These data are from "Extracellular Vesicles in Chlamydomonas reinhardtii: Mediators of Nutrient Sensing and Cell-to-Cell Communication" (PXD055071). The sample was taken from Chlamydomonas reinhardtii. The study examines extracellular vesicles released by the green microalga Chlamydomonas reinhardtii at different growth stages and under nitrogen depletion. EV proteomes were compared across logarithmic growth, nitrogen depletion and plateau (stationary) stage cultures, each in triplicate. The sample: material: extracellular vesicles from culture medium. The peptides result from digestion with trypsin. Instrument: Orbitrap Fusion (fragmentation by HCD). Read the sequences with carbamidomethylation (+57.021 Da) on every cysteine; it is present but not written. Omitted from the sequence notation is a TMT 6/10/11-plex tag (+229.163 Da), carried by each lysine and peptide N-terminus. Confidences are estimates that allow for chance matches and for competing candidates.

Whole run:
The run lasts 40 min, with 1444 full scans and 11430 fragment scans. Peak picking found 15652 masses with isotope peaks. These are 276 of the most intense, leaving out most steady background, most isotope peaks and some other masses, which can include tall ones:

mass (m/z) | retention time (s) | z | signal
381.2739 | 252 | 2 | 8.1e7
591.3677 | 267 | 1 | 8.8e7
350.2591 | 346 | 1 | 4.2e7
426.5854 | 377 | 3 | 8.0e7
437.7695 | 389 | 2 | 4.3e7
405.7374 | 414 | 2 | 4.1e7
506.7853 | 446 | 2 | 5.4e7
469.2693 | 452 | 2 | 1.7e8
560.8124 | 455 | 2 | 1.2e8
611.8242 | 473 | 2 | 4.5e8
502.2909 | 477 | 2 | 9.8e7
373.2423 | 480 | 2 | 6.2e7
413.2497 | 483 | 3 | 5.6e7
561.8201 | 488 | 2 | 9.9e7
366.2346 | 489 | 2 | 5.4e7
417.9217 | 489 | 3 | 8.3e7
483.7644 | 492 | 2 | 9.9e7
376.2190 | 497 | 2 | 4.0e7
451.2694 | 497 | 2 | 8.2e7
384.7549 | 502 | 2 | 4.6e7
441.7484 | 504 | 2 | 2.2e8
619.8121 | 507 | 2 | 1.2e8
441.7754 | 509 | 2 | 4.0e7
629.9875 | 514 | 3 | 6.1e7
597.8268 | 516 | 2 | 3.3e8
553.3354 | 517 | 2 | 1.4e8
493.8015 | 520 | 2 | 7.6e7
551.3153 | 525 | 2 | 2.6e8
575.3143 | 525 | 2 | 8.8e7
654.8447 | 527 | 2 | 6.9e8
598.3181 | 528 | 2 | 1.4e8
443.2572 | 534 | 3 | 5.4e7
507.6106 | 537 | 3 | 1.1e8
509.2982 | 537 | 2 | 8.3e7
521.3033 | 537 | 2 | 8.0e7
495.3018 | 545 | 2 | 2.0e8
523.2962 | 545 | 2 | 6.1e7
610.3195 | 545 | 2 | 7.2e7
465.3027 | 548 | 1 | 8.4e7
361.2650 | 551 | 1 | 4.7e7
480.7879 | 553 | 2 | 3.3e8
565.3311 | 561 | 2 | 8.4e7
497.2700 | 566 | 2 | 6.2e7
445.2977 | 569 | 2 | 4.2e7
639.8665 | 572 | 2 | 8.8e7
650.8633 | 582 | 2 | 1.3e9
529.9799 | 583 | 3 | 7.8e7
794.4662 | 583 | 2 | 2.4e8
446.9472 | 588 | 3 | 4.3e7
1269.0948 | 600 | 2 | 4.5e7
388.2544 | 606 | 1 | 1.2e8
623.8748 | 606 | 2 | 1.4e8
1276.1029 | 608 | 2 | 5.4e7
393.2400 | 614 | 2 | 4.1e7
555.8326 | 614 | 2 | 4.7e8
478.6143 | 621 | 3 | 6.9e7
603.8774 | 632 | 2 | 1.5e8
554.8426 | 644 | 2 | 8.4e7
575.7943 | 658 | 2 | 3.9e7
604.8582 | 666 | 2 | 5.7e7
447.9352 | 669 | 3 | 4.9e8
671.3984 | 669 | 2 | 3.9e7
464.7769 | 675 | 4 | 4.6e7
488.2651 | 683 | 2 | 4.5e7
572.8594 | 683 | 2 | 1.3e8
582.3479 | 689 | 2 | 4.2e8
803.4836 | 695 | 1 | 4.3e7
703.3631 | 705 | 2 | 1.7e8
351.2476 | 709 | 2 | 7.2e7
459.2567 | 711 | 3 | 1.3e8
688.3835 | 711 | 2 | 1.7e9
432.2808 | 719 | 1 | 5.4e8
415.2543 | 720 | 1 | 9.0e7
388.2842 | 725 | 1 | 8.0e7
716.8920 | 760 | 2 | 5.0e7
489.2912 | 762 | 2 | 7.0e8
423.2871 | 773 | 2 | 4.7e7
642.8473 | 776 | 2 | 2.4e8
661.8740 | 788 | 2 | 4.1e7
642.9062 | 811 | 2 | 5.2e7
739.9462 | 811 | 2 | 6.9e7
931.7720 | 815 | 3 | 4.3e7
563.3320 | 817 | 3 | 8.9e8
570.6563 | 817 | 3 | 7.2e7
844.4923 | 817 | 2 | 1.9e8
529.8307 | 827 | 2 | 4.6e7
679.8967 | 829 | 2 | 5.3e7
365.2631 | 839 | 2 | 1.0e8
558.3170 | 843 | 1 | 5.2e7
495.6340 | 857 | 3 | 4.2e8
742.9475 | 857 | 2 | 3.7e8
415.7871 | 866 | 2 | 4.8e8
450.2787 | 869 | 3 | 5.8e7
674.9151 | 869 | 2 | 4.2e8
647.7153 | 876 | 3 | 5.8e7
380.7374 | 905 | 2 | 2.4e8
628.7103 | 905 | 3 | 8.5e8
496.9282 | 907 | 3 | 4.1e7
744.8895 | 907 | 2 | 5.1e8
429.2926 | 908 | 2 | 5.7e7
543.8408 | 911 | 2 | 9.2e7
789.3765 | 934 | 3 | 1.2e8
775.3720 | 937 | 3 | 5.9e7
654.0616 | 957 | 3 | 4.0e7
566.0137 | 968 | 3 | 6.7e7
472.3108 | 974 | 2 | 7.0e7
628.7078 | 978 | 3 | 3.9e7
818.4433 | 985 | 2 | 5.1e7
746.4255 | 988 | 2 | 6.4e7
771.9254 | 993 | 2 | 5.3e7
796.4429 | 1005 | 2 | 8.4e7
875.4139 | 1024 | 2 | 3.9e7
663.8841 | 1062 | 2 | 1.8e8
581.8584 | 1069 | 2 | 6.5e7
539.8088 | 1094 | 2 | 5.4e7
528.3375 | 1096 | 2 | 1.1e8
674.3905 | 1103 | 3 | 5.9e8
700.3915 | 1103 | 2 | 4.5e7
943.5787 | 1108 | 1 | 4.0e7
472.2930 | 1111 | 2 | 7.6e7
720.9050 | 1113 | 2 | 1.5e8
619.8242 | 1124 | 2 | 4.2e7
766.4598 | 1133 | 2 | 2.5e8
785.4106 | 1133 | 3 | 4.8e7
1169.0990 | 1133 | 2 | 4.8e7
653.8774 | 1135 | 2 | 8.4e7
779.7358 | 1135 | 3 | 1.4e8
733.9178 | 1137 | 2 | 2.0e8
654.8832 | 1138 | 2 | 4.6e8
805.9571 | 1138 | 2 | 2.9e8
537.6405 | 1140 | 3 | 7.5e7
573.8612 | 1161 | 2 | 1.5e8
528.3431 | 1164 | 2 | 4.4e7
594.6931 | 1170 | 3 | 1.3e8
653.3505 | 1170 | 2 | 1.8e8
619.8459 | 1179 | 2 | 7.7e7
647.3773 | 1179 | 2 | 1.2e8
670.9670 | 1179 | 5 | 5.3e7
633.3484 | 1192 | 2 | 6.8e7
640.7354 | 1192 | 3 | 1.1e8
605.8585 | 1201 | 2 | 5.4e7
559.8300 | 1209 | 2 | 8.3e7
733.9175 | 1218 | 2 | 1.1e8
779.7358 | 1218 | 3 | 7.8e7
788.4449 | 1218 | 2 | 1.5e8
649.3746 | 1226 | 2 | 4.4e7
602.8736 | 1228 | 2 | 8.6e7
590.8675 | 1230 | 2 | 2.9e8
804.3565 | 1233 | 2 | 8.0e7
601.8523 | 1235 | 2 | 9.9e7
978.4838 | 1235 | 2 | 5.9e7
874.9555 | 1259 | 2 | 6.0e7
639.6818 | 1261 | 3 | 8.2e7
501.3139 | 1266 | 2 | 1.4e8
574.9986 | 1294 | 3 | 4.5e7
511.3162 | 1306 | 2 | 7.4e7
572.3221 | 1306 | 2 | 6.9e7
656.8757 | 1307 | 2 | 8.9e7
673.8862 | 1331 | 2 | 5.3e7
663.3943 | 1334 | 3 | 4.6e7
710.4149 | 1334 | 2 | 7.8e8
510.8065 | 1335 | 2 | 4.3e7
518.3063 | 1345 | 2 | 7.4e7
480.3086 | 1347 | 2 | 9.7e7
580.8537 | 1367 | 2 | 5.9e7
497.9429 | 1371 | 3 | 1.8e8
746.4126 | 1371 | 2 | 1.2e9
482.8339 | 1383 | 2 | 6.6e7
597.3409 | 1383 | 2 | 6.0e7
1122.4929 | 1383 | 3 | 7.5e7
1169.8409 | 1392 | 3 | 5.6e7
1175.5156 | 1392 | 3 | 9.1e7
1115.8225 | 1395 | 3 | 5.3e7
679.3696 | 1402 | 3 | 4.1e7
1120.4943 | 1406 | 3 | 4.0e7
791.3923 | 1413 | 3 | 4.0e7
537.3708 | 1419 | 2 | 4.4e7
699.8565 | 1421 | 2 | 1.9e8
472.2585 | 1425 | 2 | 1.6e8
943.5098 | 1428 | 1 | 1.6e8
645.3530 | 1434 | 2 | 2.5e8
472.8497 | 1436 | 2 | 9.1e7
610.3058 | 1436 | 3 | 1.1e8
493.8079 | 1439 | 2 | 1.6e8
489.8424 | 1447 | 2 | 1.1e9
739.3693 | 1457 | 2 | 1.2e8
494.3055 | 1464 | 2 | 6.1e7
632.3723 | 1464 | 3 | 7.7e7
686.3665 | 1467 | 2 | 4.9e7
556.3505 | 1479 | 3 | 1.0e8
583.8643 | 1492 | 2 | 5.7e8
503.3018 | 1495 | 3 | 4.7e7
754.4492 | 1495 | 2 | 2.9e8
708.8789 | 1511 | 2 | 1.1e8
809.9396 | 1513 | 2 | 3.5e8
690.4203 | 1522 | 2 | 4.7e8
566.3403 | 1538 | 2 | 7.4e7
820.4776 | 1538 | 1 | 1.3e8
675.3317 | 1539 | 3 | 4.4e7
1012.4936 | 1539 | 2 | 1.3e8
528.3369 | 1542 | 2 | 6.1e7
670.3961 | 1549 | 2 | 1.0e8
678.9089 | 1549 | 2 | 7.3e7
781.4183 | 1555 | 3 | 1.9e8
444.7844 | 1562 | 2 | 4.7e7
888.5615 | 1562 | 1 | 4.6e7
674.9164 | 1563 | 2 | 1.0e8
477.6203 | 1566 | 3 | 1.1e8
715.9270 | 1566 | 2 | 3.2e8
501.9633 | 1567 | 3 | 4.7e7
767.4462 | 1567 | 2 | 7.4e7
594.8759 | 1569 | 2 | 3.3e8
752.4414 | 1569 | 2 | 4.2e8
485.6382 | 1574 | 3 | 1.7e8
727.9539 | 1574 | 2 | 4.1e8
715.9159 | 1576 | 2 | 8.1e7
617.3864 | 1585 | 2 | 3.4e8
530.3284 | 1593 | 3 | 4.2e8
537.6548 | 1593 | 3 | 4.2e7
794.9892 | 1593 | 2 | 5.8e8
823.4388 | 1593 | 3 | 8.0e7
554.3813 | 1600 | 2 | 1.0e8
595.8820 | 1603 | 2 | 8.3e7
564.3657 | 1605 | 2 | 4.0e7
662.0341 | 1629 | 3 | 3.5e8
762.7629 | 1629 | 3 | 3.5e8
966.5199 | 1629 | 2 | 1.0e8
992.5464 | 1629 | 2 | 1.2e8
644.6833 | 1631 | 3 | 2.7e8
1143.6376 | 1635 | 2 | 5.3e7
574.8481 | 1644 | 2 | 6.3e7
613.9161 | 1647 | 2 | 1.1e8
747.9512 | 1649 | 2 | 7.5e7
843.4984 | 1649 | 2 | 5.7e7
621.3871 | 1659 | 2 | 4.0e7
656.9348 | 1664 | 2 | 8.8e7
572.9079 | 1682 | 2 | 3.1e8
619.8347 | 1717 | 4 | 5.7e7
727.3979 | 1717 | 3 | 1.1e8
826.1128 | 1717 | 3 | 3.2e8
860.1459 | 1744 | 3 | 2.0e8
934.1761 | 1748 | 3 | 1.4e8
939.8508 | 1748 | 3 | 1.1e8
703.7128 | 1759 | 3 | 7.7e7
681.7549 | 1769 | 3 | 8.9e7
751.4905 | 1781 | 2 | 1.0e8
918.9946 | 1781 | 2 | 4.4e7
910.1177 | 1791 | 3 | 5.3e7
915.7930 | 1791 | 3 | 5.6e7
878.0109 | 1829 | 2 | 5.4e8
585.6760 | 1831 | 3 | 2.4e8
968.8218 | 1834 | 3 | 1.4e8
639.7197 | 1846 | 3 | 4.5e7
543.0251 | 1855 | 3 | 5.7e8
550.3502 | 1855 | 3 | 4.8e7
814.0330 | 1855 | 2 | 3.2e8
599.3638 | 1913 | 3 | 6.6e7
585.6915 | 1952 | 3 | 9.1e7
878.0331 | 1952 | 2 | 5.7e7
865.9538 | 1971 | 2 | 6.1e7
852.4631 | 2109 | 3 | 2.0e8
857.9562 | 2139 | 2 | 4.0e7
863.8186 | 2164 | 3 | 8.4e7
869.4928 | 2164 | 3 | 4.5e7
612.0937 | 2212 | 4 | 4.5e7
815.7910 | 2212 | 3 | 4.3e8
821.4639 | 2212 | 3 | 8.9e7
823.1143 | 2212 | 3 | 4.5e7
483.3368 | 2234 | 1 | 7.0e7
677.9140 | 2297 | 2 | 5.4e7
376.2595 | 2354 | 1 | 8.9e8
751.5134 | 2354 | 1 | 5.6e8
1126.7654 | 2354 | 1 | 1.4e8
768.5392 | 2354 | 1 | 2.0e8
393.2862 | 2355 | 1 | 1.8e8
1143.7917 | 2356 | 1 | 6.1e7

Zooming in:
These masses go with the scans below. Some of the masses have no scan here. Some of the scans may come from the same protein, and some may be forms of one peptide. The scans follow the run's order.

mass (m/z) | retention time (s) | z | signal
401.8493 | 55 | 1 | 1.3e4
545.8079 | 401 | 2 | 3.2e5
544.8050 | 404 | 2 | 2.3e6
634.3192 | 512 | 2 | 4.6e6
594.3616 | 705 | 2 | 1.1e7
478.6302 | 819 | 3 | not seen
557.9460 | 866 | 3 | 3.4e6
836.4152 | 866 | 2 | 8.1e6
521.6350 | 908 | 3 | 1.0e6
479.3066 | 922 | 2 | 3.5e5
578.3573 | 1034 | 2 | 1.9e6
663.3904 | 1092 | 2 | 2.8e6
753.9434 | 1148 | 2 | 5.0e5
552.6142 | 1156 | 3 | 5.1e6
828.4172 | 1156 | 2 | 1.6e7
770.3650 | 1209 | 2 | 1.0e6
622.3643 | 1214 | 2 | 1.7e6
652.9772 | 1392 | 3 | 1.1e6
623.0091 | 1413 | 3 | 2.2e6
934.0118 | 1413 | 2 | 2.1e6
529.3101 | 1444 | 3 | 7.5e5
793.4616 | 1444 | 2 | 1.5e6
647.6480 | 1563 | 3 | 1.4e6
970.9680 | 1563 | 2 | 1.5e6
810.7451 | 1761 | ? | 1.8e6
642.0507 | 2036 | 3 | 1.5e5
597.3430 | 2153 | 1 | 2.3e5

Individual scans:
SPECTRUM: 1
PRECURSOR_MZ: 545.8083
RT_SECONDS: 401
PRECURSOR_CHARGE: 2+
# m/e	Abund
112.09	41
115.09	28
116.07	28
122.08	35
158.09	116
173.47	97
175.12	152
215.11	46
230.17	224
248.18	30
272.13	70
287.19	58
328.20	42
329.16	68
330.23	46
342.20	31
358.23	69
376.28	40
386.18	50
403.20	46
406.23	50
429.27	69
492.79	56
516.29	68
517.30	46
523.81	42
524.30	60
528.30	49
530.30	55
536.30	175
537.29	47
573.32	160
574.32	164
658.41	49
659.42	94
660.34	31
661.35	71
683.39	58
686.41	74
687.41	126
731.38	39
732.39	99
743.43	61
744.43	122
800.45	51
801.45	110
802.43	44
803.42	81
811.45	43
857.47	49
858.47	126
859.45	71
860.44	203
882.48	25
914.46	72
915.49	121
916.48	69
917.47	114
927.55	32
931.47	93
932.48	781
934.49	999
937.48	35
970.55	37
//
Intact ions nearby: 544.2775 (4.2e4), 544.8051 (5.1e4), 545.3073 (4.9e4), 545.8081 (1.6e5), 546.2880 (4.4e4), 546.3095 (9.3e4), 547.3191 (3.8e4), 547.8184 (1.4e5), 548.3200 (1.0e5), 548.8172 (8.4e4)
Top candidate: GAASGLGGGGR via the M+2 peak
P(correct): 99%
Annotated peaks: imm R-NH3 at 112.09 | y1-NH3 at 158.09 | y1 at 175.12 | y2-NH3 at 215.11 | tag ion at 230.17 | y3-NH3 at 272.13 | b1 at 287.19 | y4-NH3 at 329.16 | a2 at 330.23 | b2 at 358.23 | y5-NH3 at 386.18 | y5 at 403.20 | b3 at 429.27 | b4 at 516.29 | b5 at 573.32 | b5+i at 574.32 | a6 at 658.41 | a6+i at 659.42 | y8 at 660.34 | y8+i at 661.35 | b6 at 686.41 | b6+i at 687.41 | y9 at 731.38 | y9+i at 732.39 | b7 at 743.43 | b7+i at 744.43 | b8 at 800.45 | b8+i at 801.45 | b9 at 857.47 | b9+i at 858.47

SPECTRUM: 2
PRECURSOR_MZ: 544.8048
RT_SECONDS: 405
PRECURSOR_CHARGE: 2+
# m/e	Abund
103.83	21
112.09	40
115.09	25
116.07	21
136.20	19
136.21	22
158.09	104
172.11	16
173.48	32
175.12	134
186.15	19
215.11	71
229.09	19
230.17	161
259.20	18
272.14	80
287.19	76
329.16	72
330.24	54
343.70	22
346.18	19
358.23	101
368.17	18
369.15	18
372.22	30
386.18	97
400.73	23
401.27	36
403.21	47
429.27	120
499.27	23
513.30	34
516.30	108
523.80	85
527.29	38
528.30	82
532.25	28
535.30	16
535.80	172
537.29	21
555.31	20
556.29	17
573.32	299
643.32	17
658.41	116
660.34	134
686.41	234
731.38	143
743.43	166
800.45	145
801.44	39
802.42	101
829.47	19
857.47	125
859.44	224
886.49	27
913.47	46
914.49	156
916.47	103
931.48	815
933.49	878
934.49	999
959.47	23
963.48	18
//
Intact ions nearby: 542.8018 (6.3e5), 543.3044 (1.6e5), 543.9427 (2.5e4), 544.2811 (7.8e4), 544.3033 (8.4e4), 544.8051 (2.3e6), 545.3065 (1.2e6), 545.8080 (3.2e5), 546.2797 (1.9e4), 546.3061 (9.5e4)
Top candidate: GAASGLGGGGR
P(correct): 99%
Annotated peaks: imm R-NH3 at 112.09 | y1-NH3 at 158.09 | y1 at 175.12 | y2-NH3 at 215.11 | internal-GGGG at 229.09 | tag ion at 230.17 | a1 at 259.20 | y3-NH3 at 272.14 | b1 at 287.19 | y4-NH3 at 329.16 | a2 at 330.24 | y4 at 346.18 | b2 at 358.23 | y5-NH3 at 386.18 | a3 at 401.27 | y5 at 403.21 | b3 at 429.27 | y6-NH3 at 499.27 | b4 at 516.30 | p-H2O^2 at 535.80 | b5-H2O at 555.31 | y7-NH3 at 556.29 | b5 at 573.32 | y8-NH3 at 643.32 | a6 at 658.41 | y8 at 660.34 | b6 at 686.41 | y9 at 731.38 | b7 at 743.43 | b8 at 800.45 | y10 at 802.42 | a9 at 829.47 | b9 at 857.47 | a10 at 886.49 | b10 at 914.49

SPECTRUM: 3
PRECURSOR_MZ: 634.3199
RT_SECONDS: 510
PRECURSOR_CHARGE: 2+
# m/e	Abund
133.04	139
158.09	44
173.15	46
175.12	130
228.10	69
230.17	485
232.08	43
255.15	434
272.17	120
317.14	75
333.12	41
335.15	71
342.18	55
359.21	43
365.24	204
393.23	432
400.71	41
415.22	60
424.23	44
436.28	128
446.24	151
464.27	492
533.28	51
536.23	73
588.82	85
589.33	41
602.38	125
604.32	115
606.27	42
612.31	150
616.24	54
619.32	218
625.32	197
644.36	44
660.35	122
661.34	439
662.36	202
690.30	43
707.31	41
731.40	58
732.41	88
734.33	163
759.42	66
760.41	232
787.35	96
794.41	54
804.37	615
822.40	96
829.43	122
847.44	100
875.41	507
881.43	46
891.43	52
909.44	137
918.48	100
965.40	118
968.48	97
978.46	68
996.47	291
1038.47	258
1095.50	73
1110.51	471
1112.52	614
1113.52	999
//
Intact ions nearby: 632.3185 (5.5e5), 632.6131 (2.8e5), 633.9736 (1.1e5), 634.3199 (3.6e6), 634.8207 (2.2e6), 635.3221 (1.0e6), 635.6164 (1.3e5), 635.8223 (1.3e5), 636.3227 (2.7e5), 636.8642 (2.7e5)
Top candidate: YAPTCSSPR
P(correct): 99%
Annotated peaks: imm C(cam) at 133.04 | y1-NH3 at 158.09 | y1 at 175.12 | tag ion at 230.17 | y2-NH3 at 255.15 | y2 at 272.17 | y3-NH3 at 342.18 | y3 at 359.21 | a1 at 365.24 | b1 at 393.23 | a2 at 436.28 | b2 at 464.27 | y5 at 606.27 | p-H2O^2 at 625.32 | b4-H2O at 644.36 | y6 at 707.31 | y7-NH3 at 787.35 | a5 at 794.41 | y7 at 804.37 | b5 at 822.40 | y8 at 875.41 | b6-H2O at 891.43 | b6 at 909.44 | a7 at 968.48 | b7-H2O at 978.46 | b7 at 996.47

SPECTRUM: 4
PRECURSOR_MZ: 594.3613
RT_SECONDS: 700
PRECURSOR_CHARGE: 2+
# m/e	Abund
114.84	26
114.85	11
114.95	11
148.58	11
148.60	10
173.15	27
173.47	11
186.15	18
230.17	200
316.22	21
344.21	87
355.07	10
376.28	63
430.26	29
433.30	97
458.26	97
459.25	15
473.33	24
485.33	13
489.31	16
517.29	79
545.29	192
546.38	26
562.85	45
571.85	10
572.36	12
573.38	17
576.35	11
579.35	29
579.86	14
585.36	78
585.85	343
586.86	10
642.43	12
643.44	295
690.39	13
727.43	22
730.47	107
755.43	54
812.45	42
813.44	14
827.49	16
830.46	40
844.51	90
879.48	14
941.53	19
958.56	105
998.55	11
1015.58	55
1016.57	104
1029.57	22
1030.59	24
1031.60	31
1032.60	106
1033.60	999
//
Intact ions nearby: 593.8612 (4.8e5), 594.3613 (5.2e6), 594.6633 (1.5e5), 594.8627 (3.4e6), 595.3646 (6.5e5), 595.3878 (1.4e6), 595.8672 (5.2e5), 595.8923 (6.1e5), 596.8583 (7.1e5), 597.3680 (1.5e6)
Top candidate: NNSPLGK
P(correct): 99%
Annotated peaks: tag ion at 230.17 | a1 at 316.22 | b1 at 344.21 | y1 at 376.28 | a2 at 430.26 | y2 at 433.30 | b2 at 458.26 | a3 at 517.29 | b3 at 545.29 | y3 at 546.38 | p-H2O^2 at 585.36 | p-NH3^2 at 585.85 | y4 at 643.44 | a5 at 727.43 | y5 at 730.47 | b5 at 755.43 | b6 at 812.45 | y6-NH3 at 827.49 | y6 at 844.51

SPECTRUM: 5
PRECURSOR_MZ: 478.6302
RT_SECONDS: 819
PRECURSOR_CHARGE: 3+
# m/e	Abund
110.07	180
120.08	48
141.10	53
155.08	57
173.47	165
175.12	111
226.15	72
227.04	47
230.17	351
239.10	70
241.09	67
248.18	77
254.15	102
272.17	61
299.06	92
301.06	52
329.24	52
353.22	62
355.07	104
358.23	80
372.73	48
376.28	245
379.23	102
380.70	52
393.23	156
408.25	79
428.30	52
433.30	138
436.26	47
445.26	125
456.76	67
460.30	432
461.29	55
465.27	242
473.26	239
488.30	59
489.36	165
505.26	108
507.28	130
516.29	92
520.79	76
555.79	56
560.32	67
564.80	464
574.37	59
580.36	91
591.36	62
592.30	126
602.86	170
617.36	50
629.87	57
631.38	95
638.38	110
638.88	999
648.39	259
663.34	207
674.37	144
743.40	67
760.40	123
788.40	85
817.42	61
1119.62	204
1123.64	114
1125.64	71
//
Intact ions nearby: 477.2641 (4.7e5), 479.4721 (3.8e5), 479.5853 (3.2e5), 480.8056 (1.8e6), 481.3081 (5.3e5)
Top candidate: no confident match

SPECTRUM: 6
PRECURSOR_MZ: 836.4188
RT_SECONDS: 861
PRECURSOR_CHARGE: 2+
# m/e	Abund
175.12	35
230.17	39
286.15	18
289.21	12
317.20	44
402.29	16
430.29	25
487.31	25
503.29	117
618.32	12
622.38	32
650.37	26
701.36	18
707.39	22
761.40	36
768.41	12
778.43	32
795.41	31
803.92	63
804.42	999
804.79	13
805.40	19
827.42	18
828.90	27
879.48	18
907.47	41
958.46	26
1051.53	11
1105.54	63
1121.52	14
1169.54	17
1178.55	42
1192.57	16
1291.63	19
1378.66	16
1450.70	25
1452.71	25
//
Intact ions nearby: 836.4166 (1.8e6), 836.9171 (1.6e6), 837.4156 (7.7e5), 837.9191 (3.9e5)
Top candidate: SLGYGAEM(+15.99)DSIQR
P(correct): 99%
Annotated peaks: y1 at 175.12 | tag ion at 230.17 | y2-NH3 at 286.15 | a1 at 289.21 | b1 at 317.20 | a2 at 402.29 | b2 at 430.29 | b3 at 487.31 | y4 at 503.29 | y5 at 618.32 | a4 at 622.38 | b4 at 650.37 | y6-CH4SO at 701.36 | b5 at 707.39 | b6 at 778.43 | p-CH4SO^2 at 804.42 | p-H2O^2 at 827.42 | a7 at 879.48 | b7 at 907.47 | y9-CH4SO at 958.46 | b9-CH4SO at 1105.54 | y10-CH4SO at 1121.52 | b9 at 1169.54 | y11-CH4SO at 1178.55 | b10-CH4SO at 1192.57 | y12-CH4SO at 1291.63

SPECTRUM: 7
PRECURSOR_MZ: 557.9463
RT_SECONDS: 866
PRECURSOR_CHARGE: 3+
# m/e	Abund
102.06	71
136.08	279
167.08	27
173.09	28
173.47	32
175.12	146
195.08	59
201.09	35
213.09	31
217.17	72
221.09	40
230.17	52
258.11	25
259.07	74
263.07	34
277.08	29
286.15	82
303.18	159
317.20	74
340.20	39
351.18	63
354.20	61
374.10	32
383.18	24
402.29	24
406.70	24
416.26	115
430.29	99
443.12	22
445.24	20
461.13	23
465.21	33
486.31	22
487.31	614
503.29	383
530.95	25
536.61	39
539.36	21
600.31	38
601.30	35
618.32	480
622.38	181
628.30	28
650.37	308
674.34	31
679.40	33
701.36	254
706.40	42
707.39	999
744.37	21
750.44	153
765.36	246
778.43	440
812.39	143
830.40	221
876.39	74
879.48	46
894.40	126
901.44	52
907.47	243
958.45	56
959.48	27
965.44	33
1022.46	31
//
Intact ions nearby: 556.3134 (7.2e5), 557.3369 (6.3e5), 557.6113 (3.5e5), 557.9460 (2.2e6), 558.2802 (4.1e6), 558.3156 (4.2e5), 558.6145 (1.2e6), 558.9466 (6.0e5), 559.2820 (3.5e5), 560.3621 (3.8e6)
Same neutral mass as scan 6, at another charge and at about the same time. Recurring here: that scan's b3, b4, b5, b6, b7, y1, y4 and y5.
Top candidate: SLGYGAEM(+15.99)DSIQR
P(correct): 99%
Annotated peaks: imm E at 102.06 | imm Y at 136.08 | internal-AE-CO at 173.09 | y1 at 175.12 | internal-AE at 201.09 | internal-GY at 221.09 | tag ion at 230.17 | internal-GAE at 258.11 | internal-EM(+15.99)-H2O at 259.07 | internal-M(+15.99)D at 263.07 | internal-EM(+15.99) at 277.08 | y2-NH3 at 286.15 | y2 at 303.18 | b1 at 317.20 | y6-CH4SO^2 at 351.18 | y6^2 at 383.18 | a2 at 402.29 | y3 at 416.26 | b2 at 430.29 | b3 at 487.31 | y4 at 503.29 | p-CH4SO^3 at 536.61 | y5-H2O at 600.31 | y5-NH3 at 601.30 | y5 at 618.32 | a4 at 622.38 | b4 at 650.37 | a5 at 679.40 | y6-CH4SO at 701.36 | b5 at 707.39 | a6 at 750.44 | y6 at 765.36 | b6 at 778.43 | y7-CH4SO at 830.40 | y7-H2O at 876.39 | a7 at 879.48 | y7 at 894.40 | y8-CH4SO at 901.44 | b7 at 907.47 | y8 at 965.44 | y9 at 1022.46

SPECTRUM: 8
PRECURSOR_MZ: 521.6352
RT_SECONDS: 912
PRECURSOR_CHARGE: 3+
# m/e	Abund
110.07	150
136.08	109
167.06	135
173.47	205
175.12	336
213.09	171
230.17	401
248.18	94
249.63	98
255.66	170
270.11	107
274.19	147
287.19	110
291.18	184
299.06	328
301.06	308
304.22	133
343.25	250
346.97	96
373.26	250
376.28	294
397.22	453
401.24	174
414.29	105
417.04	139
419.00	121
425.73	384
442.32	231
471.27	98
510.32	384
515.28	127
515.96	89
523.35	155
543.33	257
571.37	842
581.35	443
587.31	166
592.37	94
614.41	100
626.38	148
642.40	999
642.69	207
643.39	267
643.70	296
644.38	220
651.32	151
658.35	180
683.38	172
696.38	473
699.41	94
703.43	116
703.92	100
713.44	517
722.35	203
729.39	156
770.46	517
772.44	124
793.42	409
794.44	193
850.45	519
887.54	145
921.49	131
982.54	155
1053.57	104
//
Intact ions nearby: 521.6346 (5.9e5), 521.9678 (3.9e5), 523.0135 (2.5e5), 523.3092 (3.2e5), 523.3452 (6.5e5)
Top candidate: LVEAAGPDAHVVR
P(correct): 99%
Annotated peaks: imm H at 110.07 | y1 at 175.12 | internal-PD at 213.09 | tag ion at 230.17 | y4^2 at 255.66 | internal-GPD at 270.11 | y2 at 274.19 | y5^2 at 291.18 | b1 at 343.25 | y3 at 373.26 | y7^2 at 397.22 | y8^2 at 425.73 | b2 at 442.32 | y4 at 510.32 | b3 at 571.37 | y5 at 581.35 | a4 at 614.41 | b4 at 642.40 | y6 at 696.38 | b5 at 713.44 | b6 at 770.46 | y8 at 850.45 | y9 at 921.49 | b8 at 982.54 | b9 at 1053.57

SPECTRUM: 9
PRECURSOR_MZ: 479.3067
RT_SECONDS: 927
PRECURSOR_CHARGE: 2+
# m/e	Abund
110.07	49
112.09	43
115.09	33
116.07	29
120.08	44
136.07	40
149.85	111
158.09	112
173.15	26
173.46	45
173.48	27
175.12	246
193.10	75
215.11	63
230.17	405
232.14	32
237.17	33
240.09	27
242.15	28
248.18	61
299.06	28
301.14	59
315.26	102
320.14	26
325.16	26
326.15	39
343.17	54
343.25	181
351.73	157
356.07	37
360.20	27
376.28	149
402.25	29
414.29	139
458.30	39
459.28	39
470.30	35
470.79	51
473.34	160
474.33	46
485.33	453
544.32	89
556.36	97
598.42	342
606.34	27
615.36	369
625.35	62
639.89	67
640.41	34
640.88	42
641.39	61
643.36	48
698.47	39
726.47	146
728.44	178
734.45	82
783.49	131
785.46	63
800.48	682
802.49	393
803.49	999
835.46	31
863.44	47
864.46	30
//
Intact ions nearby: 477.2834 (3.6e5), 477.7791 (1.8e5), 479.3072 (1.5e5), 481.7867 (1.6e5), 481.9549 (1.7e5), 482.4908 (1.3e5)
Top candidate: LAALQGR
P(correct): 75%
Annotated peaks: imm R-NH3 at 112.09 | y1-NH3 at 158.09 | y1 at 175.12 | y2-NH3 at 215.11 | tag ion at 230.17 | y2 at 232.14 | a1 at 315.26 | y3-NH3 at 343.17 | b1 at 343.25 | y3 at 360.20 | b2 at 414.29 | p-H2O^2 at 470.30 | p-NH3^2 at 470.79 | b3 at 485.33 | y5 at 544.32 | b4 at 598.42 | y6 at 615.36 | a5 at 698.47 | b5 at 726.47 | b6 at 783.49

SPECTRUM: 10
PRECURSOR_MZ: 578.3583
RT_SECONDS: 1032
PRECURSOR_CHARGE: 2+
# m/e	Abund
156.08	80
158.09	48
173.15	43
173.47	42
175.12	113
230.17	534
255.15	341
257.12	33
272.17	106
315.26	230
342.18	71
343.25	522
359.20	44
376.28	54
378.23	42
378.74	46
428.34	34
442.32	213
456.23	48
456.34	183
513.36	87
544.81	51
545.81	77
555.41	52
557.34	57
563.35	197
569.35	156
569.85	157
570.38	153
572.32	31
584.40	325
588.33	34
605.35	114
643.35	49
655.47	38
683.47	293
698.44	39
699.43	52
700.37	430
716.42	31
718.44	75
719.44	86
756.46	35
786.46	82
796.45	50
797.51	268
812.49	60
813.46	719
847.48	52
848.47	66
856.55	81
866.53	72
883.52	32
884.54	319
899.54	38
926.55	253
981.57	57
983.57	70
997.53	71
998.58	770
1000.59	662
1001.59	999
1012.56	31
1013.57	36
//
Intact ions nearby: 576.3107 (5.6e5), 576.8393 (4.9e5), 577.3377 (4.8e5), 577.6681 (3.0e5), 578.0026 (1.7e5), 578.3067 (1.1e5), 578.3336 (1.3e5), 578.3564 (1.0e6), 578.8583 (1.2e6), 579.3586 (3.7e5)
Top candidate: LIGAVNSPR
P(correct): 99%
Annotated peaks: y1-NH3 at 158.09 | y1 at 175.12 | tag ion at 230.17 | y2-NH3 at 255.15 | y2 at 272.17 | a1 at 315.26 | y3-NH3 at 342.18 | b1 at 343.25 | y3 at 359.20 | a2 at 428.34 | b2 at 456.34 | b3 at 513.36 | p-H2O^2 at 569.35 | p-NH3^2 at 569.85 | y5 at 572.32 | b4 at 584.40 | y6 at 643.35 | a5 at 655.47 | b5 at 683.47 | y7 at 700.37 | b6 at 797.51 | y8 at 813.46 | a7 at 856.55 | b7-H2O at 866.53 | b7 at 884.54

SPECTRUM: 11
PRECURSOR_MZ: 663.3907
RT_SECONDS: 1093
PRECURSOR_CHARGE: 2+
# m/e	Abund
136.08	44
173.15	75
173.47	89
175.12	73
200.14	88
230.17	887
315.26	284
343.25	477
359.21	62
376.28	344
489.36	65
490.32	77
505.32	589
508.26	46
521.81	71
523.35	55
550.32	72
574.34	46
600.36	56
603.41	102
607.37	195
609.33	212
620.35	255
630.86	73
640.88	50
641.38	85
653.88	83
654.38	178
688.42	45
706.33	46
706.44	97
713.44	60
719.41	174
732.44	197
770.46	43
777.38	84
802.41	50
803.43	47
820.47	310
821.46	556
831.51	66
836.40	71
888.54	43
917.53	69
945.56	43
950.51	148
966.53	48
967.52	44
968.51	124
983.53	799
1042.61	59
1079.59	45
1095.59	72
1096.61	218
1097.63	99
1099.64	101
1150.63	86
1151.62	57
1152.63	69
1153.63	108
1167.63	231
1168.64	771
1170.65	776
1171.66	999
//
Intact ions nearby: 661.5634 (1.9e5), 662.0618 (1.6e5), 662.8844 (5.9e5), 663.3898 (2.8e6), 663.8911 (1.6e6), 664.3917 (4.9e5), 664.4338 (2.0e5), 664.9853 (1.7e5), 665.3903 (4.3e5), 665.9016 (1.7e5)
Top candidate: IYTVDEK
P(correct): 99%
Annotated peaks: imm Y at 136.08 | tag ion at 230.17 | a1 at 315.26 | b1 at 343.25 | y1 at 376.28 | y2 at 505.32 | b3 at 607.37 | y3 at 620.35 | p-H2O^2 at 654.38 | b4-H2O at 688.42 | b4 at 706.44 | y4 at 719.41 | y5-NH3 at 803.43 | y5 at 820.47 | b5 at 821.46 | b6 at 950.51 | y6 at 983.53

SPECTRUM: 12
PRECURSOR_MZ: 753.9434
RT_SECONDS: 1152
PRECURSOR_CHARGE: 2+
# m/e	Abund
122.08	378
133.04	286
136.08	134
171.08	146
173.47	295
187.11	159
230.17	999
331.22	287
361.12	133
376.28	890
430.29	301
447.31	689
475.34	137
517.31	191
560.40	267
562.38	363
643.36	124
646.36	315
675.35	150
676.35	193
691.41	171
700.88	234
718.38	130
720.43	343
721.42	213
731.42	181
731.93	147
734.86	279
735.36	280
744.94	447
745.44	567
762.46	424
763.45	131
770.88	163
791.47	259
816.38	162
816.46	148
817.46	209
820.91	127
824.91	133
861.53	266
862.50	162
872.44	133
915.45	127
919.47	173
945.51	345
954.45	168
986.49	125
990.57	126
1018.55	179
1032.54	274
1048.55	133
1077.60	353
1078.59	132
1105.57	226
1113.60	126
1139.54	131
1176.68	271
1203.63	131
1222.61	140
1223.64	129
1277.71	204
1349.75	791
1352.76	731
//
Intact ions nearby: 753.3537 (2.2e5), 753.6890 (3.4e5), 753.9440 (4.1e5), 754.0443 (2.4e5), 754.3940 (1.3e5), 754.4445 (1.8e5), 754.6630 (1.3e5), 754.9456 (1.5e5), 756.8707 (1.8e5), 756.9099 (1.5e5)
Top candidate: TVSEVAESVK
P(correct): 99%
Annotated peaks: tag ion at 230.17 | b1 at 331.22 | y1 at 376.28 | b2 at 430.29 | y2 at 475.34 | b3 at 517.31 | y3 at 562.38 | b4 at 646.36 | y4 at 691.41 | p-H2O^2 at 744.94 | b5 at 745.44 | y5 at 762.46 | b6 at 816.46 | y6 at 861.53 | b7 at 945.51 | y7 at 990.57 | b8 at 1032.54 | y8 at 1077.60 | b9-H2O at 1113.60 | y9 at 1176.68

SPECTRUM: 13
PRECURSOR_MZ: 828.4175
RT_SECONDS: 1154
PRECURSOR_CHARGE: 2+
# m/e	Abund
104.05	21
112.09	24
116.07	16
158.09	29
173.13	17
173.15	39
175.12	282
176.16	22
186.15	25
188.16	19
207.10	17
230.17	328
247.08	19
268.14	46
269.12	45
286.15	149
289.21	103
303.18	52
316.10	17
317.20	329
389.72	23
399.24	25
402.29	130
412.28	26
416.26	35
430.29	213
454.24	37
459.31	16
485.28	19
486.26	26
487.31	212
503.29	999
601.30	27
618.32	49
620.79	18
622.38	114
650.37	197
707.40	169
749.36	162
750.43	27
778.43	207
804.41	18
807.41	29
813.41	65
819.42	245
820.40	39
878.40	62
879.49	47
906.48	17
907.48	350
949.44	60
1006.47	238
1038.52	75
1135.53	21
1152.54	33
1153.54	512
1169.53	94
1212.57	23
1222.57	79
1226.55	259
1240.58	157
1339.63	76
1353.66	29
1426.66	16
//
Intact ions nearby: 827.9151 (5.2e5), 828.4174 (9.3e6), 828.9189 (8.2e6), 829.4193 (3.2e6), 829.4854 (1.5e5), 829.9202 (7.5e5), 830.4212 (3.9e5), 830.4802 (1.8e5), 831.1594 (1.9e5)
Relative to scan 7, the neutral mass is about 16.00 Da lighter. The peaks in common include scan 7's b5, b6, b7, y1, y2, y3, y4 and y5. Shifted by that mass: that scan's y6 to 749.36, y7 to 878.40, y8 to 949.44, y9 to 1006.47.
Top candidate: SLGYGAEMDSIQR
P(correct): 99%
Annotated peaks: imm M at 104.05 | imm R-NH3 at 112.09 | y1-NH3 at 158.09 | y1 at 175.12 | tag ion at 230.17 | internal-MD at 247.08 | y2-NH3 at 286.15 | a1 at 289.21 | y2 at 303.18 | b1 at 317.20 | y3-NH3 at 399.24 | a2 at 402.29 | b2-H2O at 412.28 | y3 at 416.26 | b2 at 430.29 | a3 at 459.31 | y4-H2O at 485.28 | b3 at 487.31 | y4 at 503.29 | y5-NH3 at 601.30 | y5 at 618.32 | a4 at 622.38 | b4 at 650.37 | b5 at 707.40 | y6 at 749.36 | a6 at 750.43 | b6 at 778.43 | p-H2O^2 at 819.42 | y7 at 878.40 | b7 at 907.48 | y8 at 949.44 | y9 at 1006.47 | b8 at 1038.52 | b9-H2O at 1135.53 | b9 at 1153.54 | y10 at 1169.53 | a10 at 1212.57 | b10-H2O at 1222.57 | y11 at 1226.55 | b10 at 1240.58 | y12 at 1339.63 | b11 at 1353.66

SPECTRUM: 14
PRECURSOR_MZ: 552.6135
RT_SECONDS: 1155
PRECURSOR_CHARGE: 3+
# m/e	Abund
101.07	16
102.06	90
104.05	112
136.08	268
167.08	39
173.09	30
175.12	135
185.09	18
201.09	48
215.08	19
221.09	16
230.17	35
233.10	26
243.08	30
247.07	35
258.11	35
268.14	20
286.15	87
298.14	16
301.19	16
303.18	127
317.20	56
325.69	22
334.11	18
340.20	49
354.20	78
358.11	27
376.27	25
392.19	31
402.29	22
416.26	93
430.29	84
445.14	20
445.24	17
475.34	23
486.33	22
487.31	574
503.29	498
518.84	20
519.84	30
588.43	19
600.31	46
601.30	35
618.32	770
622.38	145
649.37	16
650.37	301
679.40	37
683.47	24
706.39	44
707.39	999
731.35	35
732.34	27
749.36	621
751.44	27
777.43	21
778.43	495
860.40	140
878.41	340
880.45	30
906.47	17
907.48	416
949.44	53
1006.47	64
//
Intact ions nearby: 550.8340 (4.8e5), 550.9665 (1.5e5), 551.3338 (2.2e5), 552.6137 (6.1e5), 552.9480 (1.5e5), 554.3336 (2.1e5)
Same neutral mass as scan 13, at another charge and at about the same time. Recurring here: scan 13's y2, y3, y4, y5, y6, y7, y8 and y9.
Top candidate: SLGYGAEMDSIQR
P(correct): 99%
Annotated peaks: imm Q at 101.07 | imm E at 102.06 | imm M at 104.05 | imm Y at 136.08 | internal-AE-CO at 173.09 | y1 at 175.12 | internal-AE at 201.09 | internal-GY at 221.09 | tag ion at 230.17 | internal-MD at 247.07 | internal-GAE at 258.11 | y2-NH3 at 286.15 | y2 at 303.18 | b1 at 317.20 | internal-MDS at 334.11 | a2 at 402.29 | y3 at 416.26 | b2 at 430.29 | b3 at 487.31 | y4 at 503.29 | y5-H2O at 600.31 | y5-NH3 at 601.30 | y5 at 618.32 | a4 at 622.38 | b4 at 650.37 | a5 at 679.40 | b5 at 707.39 | y6-H2O at 731.35 | y6-NH3 at 732.34 | y6 at 749.36 | b6 at 778.43 | y7-H2O at 860.40 | y7 at 878.41 | b7 at 907.48 | y8 at 949.44 | y9 at 1006.47

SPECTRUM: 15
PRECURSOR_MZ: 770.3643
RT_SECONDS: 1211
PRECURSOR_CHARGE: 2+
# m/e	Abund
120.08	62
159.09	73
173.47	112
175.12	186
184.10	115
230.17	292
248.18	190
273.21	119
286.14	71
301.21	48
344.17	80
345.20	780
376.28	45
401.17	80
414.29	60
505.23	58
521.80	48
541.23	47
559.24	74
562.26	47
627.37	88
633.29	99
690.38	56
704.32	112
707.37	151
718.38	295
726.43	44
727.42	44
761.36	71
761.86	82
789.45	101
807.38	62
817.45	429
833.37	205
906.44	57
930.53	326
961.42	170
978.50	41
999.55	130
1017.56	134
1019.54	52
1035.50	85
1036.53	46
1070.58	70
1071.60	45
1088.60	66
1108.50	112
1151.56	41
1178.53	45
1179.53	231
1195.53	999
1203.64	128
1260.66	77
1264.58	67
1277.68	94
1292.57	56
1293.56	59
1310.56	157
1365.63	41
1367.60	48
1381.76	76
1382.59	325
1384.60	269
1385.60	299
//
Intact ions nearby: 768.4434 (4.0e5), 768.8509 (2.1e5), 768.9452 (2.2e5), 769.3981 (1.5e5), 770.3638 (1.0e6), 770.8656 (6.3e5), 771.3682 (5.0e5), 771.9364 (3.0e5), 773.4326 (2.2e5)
Top candidate: N(+0.98)CGAAEQFAWR
P(correct): 99%
Annotated peaks: imm F at 120.08 | imm W at 159.09 | y1 at 175.12 | tag ion at 230.17 | b1 at 345.20 | b2 at 505.23 | b4 at 633.29 | b5 at 704.32 | y5 at 707.37 | p-H2O^2 at 761.36 | p-NH3^2 at 761.86 | b6 at 833.37 | b7 at 961.42 | y9 at 1035.50 | b8 at 1108.50 | b9 at 1179.53 | y10 at 1195.53

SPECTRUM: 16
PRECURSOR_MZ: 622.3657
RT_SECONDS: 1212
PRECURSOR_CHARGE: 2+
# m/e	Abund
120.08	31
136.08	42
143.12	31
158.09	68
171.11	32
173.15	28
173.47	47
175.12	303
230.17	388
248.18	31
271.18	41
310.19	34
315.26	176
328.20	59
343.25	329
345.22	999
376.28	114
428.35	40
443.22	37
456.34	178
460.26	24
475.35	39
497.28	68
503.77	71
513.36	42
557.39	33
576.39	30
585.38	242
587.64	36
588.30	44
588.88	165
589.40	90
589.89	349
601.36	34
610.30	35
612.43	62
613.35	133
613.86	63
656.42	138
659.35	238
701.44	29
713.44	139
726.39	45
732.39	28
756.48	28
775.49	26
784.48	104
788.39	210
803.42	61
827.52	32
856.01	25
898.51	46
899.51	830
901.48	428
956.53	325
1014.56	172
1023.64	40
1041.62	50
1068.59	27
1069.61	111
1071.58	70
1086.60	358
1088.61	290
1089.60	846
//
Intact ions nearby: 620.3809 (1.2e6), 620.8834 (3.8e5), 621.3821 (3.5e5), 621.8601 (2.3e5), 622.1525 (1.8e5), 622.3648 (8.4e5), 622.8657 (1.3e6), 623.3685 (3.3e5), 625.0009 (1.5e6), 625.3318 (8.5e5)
Top candidate: LIEAGADGLR
P(correct): 99%
Annotated peaks: internal-GL-CO at 143.12 | y1-NH3 at 158.09 | internal-GL at 171.11 | y1 at 175.12 | tag ion at 230.17 | y2-NH3 at 271.18 | a1 at 315.26 | y3-NH3 at 328.20 | b1 at 343.25 | y3 at 345.22 | a2 at 428.35 | y4-NH3 at 443.22 | b2 at 456.34 | y4 at 460.26 | a3 at 557.39 | b3 at 585.38 | p-H2O^2 at 613.35 | b4 at 656.42 | y7 at 659.35 | b5 at 713.44 | a6 at 756.48 | b6 at 784.48 | y8 at 788.39 | b7 at 899.51 | y9 at 901.48 | b8 at 956.53 | a9 at 1041.62 | b9 at 1069.61

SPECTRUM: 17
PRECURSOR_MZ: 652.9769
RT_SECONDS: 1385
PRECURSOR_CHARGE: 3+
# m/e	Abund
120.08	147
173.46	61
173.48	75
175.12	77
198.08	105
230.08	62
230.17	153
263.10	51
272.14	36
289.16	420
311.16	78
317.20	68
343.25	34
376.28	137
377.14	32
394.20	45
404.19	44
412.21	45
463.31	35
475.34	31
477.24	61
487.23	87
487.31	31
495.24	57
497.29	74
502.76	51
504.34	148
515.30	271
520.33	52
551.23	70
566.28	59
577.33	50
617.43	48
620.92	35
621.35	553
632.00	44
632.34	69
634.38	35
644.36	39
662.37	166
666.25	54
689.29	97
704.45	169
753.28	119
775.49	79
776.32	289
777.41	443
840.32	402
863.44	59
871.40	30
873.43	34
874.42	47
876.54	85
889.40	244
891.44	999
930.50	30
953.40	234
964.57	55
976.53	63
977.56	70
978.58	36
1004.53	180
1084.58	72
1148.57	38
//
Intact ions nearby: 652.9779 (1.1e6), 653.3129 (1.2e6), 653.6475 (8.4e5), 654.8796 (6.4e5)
Top candidate: SPTFDNILSSDM(+15.99)N(+0.98)NR
P(correct): 99%
Annotated peaks: imm F at 120.08 | y1 at 175.12 | internal-DN at 230.08 | tag ion at 230.17 | internal-FD at 263.10 | y2-NH3 at 272.14 | y2 at 289.16 | b1 at 317.20 | y6^2 at 377.14 | y3 at 404.19 | y4-CH4SO at 487.23 | a3 at 487.31 | b3-H2O at 497.29 | b3 at 515.30 | y4 at 551.23 | a4 at 634.38 | b4-H2O at 644.36 | b4 at 662.37 | y5 at 666.25 | y6-CH4SO at 689.29 | y6 at 753.28 | y7-CH4SO at 776.32 | y7 at 840.32 | a6 at 863.44 | b6-H2O at 873.43 | b6-NH3 at 874.42 | y8-CH4SO at 889.40 | b6 at 891.44 | y8 at 953.40 | a7 at 976.53 | b7 at 1004.53

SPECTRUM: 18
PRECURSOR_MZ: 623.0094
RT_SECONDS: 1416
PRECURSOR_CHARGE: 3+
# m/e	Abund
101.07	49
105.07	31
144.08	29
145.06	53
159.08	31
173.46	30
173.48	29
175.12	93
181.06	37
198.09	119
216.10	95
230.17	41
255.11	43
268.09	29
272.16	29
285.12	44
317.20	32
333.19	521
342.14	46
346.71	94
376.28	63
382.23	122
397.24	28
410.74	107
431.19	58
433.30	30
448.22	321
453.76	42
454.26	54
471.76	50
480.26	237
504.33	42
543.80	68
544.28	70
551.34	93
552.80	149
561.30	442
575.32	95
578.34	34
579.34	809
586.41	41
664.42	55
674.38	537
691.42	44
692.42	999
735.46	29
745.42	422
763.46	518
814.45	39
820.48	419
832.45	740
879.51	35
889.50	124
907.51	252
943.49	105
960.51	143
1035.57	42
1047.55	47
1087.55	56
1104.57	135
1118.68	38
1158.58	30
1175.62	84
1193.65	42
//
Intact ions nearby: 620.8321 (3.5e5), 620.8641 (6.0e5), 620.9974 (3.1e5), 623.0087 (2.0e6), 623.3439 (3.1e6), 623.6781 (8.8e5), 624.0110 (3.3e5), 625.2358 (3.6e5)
Top candidate: SYVLAGSQSALIDGTR
P(correct): 99%
Annotated peaks: imm Q at 101.07 | internal-GS at 145.06 | internal-SA at 159.08 | y1 at 175.12 | y4-NH3^2 at 216.10 | tag ion at 230.17 | internal-SAL at 272.16 | b1 at 317.20 | y3 at 333.19 | y4-NH3 at 431.19 | y4 at 448.22 | y9-H2O^2 at 471.76 | b2 at 480.26 | a3 at 551.34 | y5 at 561.30 | b3 at 579.34 | a4 at 664.42 | y6 at 674.38 | b4 at 692.42 | a5 at 735.46 | y7 at 745.42 | b5 at 763.46 | y8-H2O at 814.45 | b6 at 820.48 | y8 at 832.45 | b7-H2O at 889.50 | b7 at 907.51 | y9-NH3 at 943.49 | y9 at 960.51 | b8 at 1035.57 | y10 at 1047.55 | y11 at 1104.57 | y12-NH3 at 1158.58 | b10 at 1193.65

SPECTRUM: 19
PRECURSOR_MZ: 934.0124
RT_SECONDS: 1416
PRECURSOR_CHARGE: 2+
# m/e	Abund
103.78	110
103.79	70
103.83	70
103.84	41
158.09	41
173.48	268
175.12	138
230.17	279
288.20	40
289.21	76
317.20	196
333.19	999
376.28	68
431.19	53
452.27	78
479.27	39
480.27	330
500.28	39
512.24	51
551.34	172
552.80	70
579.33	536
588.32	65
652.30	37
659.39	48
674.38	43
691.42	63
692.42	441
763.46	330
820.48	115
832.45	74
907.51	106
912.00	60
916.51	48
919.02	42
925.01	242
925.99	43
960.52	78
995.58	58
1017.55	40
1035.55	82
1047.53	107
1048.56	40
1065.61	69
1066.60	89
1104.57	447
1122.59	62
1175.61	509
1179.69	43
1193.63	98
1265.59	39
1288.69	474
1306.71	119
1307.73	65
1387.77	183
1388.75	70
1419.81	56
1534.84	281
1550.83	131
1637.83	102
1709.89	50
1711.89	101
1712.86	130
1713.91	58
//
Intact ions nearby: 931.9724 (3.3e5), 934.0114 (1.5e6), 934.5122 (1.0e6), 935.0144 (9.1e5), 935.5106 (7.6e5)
Same neutral mass as scan 18, at another charge and at about the same time. The peaks in common include that scan's b7, b10, y1, y3, y6, y8, y9 and y11.
Top candidate: SYVLAGSQSALIDGTR
P(correct): 99%
Annotated peaks: y1-NH3 at 158.09 | y1 at 175.12 | tag ion at 230.17 | a1 at 289.21 | b1 at 317.20 | y3 at 333.19 | y4-NH3 at 431.19 | a2 at 452.27 | b2 at 480.27 | a3 at 551.34 | b3 at 579.33 | y6 at 674.38 | b4 at 692.42 | b5 at 763.46 | b6 at 820.48 | y8 at 832.45 | b7 at 907.51 | p-H2O^2 at 925.01 | y9 at 960.52 | b8-H2O at 1017.55 | y11 at 1104.57 | b9 at 1122.59 | y12 at 1175.61 | b10 at 1193.63 | y13 at 1288.69 | b11 at 1306.71 | y14 at 1387.77 | b12 at 1419.81 | b13 at 1534.84 | y15 at 1550.83

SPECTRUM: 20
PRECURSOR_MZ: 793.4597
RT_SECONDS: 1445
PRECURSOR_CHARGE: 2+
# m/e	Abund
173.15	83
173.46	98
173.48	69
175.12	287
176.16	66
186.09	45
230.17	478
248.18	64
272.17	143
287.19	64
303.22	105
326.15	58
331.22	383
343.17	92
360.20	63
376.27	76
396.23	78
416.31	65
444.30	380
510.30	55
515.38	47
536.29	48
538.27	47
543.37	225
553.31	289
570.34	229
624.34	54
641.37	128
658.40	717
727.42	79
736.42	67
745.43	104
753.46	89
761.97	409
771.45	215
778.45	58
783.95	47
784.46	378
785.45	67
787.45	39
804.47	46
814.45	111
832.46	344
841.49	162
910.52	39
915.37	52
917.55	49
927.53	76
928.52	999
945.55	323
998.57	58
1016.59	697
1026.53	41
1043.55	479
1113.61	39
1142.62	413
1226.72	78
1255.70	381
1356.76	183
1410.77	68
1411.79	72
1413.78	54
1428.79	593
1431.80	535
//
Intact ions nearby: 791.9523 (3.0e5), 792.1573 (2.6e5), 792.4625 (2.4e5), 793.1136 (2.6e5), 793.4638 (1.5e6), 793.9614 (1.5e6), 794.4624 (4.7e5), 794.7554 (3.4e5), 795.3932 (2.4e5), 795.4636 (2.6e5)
Top candidate: TLVDSSLAPLGQR
P(correct): 99%
Annotated peaks: y1 at 175.12 | internal-GQ at 186.09 | tag ion at 230.17 | a1 at 303.22 | b1 at 331.22 | y3-NH3 at 343.17 | y3 at 360.20 | internal-PLGQ at 396.23 | a2 at 416.31 | b2 at 444.30 | a3 at 515.38 | b3 at 543.37 | y5-NH3 at 553.31 | y5 at 570.34 | y6-NH3 at 624.34 | y6 at 641.37 | b4 at 658.40 | b5-H2O at 727.42 | b5 at 745.43 | p-H2O^2 at 784.46 | a6 at 804.47 | b6-H2O at 814.45 | b6 at 832.46 | y8 at 841.49 | y9-H2O at 910.52 | a7 at 917.55 | b7-H2O at 927.53 | y9 at 928.52 | b7 at 945.55 | b8-H2O at 998.57 | b8 at 1016.59 | y10-NH3 at 1026.53 | y10 at 1043.55 | y11 at 1142.62 | b10 at 1226.72 | y12 at 1255.70

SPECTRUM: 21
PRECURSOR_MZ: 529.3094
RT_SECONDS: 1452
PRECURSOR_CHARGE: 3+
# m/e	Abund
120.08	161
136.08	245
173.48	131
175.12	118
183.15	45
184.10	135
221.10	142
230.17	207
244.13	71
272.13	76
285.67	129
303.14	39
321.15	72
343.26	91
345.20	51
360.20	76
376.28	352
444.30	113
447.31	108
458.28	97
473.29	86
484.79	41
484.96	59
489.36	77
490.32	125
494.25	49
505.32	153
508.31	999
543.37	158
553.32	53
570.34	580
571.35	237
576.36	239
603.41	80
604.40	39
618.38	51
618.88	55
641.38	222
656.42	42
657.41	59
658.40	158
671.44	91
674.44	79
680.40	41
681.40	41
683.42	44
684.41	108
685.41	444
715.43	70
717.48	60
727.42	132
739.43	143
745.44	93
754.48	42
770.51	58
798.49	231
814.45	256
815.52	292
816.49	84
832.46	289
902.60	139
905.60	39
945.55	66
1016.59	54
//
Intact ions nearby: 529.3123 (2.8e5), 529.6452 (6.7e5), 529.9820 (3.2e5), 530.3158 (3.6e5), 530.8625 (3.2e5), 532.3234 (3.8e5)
Same neutral mass as scan 20, in a different charge state and at about the same time. The peaks in common include that scan's b5, b6, b7, b8, y1, y3, y5 and y6.
Top candidate: TLVDSSLAPLGQR
P(correct): 99%
Annotated peaks: y1 at 175.12 | tag ion at 230.17 | y5^2 at 285.67 | y3 at 360.20 | b2 at 444.30 | y4 at 473.29 | b3 at 543.37 | y5-NH3 at 553.32 | y5 at 570.34 | y6 at 641.38 | b4 at 658.40 | b5-H2O at 727.42 | b5 at 745.44 | b6-H2O at 814.45 | b6 at 832.46 | b7 at 945.55 | b8 at 1016.59

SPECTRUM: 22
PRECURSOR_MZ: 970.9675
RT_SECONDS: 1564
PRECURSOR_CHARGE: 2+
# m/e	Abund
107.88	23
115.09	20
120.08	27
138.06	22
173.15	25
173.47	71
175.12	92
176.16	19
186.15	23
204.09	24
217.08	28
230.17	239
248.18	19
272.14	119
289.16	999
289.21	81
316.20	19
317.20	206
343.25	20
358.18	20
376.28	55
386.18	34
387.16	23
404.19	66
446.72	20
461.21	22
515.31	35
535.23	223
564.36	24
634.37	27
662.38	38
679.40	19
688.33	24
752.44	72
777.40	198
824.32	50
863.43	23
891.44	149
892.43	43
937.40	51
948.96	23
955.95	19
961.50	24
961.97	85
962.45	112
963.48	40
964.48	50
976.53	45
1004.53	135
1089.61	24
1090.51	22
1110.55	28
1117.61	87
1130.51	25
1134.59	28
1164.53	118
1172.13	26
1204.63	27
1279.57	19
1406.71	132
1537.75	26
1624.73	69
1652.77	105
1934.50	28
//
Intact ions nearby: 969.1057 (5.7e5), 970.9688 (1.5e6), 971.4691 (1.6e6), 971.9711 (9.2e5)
Against scan 17, the neutral mass is about 15.99 Da lighter. Shared peaks include that scan's b1, b3, b4, b6, b7, y1, y2 and y3. Shifted by that mass: that scan's y4 to 535.23, y7 to 824.32, y8 to 937.40.
Top candidate: SPTFDNILSSDMN(+0.98)NR
P(correct): 99%
Annotated peaks: imm F at 120.08 | y1 at 175.12 | tag ion at 230.17 | y2-NH3 at 272.14 | y2 at 289.16 | a1 at 289.21 | b1 at 317.20 | y3-H2O at 386.18 | y3-NH3 at 387.16 | y3 at 404.19 | internal-PTFD at 461.21 | b3 at 515.31 | y4 at 535.23 | b4 at 662.38 | internal-PTFDNI at 688.33 | b5 at 777.40 | y7 at 824.32 | b6 at 891.44 | y8 at 937.40 | p-H2O^2 at 961.97 | p-NH3^2 at 962.45 | a7 at 976.53 | b7 at 1004.53 | b8 at 1117.61 | y10 at 1164.53 | y11 at 1279.57 | b11 at 1406.71 | b12 at 1537.75 | y14 at 1624.73 | b13 at 1652.77

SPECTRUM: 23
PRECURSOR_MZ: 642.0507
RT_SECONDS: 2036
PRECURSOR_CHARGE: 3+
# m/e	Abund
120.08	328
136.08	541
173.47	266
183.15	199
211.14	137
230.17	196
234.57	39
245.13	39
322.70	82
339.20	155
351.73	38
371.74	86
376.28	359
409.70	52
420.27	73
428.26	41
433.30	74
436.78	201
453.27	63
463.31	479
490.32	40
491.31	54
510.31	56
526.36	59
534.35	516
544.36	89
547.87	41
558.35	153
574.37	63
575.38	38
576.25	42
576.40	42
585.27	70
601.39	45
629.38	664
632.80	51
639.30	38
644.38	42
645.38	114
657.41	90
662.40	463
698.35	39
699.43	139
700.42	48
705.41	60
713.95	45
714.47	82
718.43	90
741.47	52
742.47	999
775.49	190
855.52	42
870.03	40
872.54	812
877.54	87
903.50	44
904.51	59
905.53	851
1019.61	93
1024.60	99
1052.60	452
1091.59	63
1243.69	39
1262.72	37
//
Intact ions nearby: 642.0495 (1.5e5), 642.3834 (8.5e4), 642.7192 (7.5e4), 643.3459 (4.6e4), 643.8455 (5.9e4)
Top candidate: GTGLAIYFPLQASK
P(correct): 99%
Annotated peaks: imm F at 120.08 | imm Y at 136.08 | internal-PL-CO at 183.15 | internal-PL at 211.14 | tag ion at 230.17 | internal-FP at 245.13 | y4-H2O^2 at 322.70 | internal-PLQ at 339.20 | y1 at 376.28 | y6-NH3^2 at 428.26 | y6^2 at 436.78 | y2 at 463.31 | y7^2 at 510.31 | y3 at 534.35 | b4 at 558.35 | a5 at 601.39 | b5 at 629.38 | y4-NH3 at 645.38 | y4 at 662.40 | b6 at 742.47 | y5 at 775.49 | y6-NH3 at 855.52 | y6 at 872.54 | a7 at 877.54 | b7 at 905.53 | y7 at 1019.61 | b8 at 1052.60

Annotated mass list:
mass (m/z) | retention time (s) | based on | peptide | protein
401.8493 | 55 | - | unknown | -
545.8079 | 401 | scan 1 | GAASGLGGGGR via the M+2 peak | CUB domain-containing protein (A0A2K3E1H0)
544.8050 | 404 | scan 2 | GAASGLGGGGR | CUB domain-containing protein (A0A2K3E1H0)
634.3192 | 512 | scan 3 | YAPTCSSPR | CUB domain-containing protein (A0A2K3E1H0)
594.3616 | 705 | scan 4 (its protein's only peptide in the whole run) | NNSPLGK | Ammonium transporter (Q8LJU0) (rests on one peptide)
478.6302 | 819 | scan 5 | unknown | -
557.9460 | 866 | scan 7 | SLGYGAEM(+15.99)DSIQR | Peptidase M11 gametolysin domain-containing protein (A0A2K3DEM9)
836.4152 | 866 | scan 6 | SLGYGAEM(+15.99)DSIQR | Peptidase M11 gametolysin domain-containing protein (A0A2K3DEM9)
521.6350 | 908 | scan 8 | LVEAAGPDAHVVR | Pyrroline-5-carboxylate reductase (A8J7M2)
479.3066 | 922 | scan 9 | LAALQGR (uncertain) | -
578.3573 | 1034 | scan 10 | LIGAVNSPR | SSD domain-containing protein (A0A2K3D3I8)
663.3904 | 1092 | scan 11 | IYTVDEK | Pyrroline-5-carboxylate reductase (A8J7M2)
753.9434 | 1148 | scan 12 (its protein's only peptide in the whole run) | TVSEVAESVK | Uncharacterized protein (A0A2K3DQI2) (rests on one peptide)
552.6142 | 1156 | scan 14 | SLGYGAEMDSIQR | Peptidase M11 gametolysin domain-containing protein (A0A2K3DEM9)
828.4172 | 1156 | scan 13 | SLGYGAEMDSIQR | Peptidase M11 gametolysin domain-containing protein (A0A2K3DEM9)
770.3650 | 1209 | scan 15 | N(+0.98)CGAAEQFAWR | Peptidase M11 gametolysin domain-containing protein (A0A2K3DEM9)
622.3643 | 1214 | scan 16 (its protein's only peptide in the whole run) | LIEAGADGLR | Inosine-5'-monophosphate dehydrogenase (A8JAP7) (rests on one peptide)
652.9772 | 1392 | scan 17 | SPTFDNILSSDM(+15.99)N(+0.98)NR | Peptidase M11 gametolysin domain-containing protein (A0A2K3DEM9)
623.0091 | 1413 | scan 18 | SYVLAGSQSALIDGTR | CUB domain-containing protein (A0A2K3E1H0)
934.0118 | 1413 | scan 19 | SYVLAGSQSALIDGTR | CUB domain-containing protein (A0A2K3E1H0)
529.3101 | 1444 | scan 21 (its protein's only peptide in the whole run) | TLVDSSLAPLGQR | Ppc1 (rests on one peptide)
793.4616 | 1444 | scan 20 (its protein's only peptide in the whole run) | TLVDSSLAPLGQR | Ppc1 (rests on one peptide)
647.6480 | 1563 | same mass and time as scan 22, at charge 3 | SPTFDNILSSDMN(+0.98)NR | Peptidase M11 gametolysin domain-containing protein (A0A2K3DEM9)
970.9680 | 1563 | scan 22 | SPTFDNILSSDMN(+0.98)NR | Peptidase M11 gametolysin domain-containing protein (A0A2K3DEM9)
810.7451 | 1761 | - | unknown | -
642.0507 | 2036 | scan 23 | GTGLAIYFPLQASK | CUB domain-containing protein (A0A2K3E1H0)
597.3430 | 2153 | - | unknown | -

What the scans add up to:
- Scans 1, 2, 3, 18, 19 and 23: 4 peptides of CUB domain-containing protein (CHLRE_02g094600v5, A0A2K3E1H0). These scans cover residues 524-537, 632-647, 734-742 and 2341-2351 of its 2627 residues.
- Scans 6, 7, 13, 14, 15, 17 and 22: 3 peptides of Peptidase M11 gametolysin domain-containing protein (CHLRE_09g396772v5, A0A2K3DEM9). These scans cover residues 221-231, 240-252 and 411-425 of its 1035 residues.
- Scans 8 and 11: 2 peptides of Pyrroline-5-carboxylate reductase (CHLRE_03g154550v5, A8J7M2). These scans cover residues 183-195 and 235-241 of its 347 residues.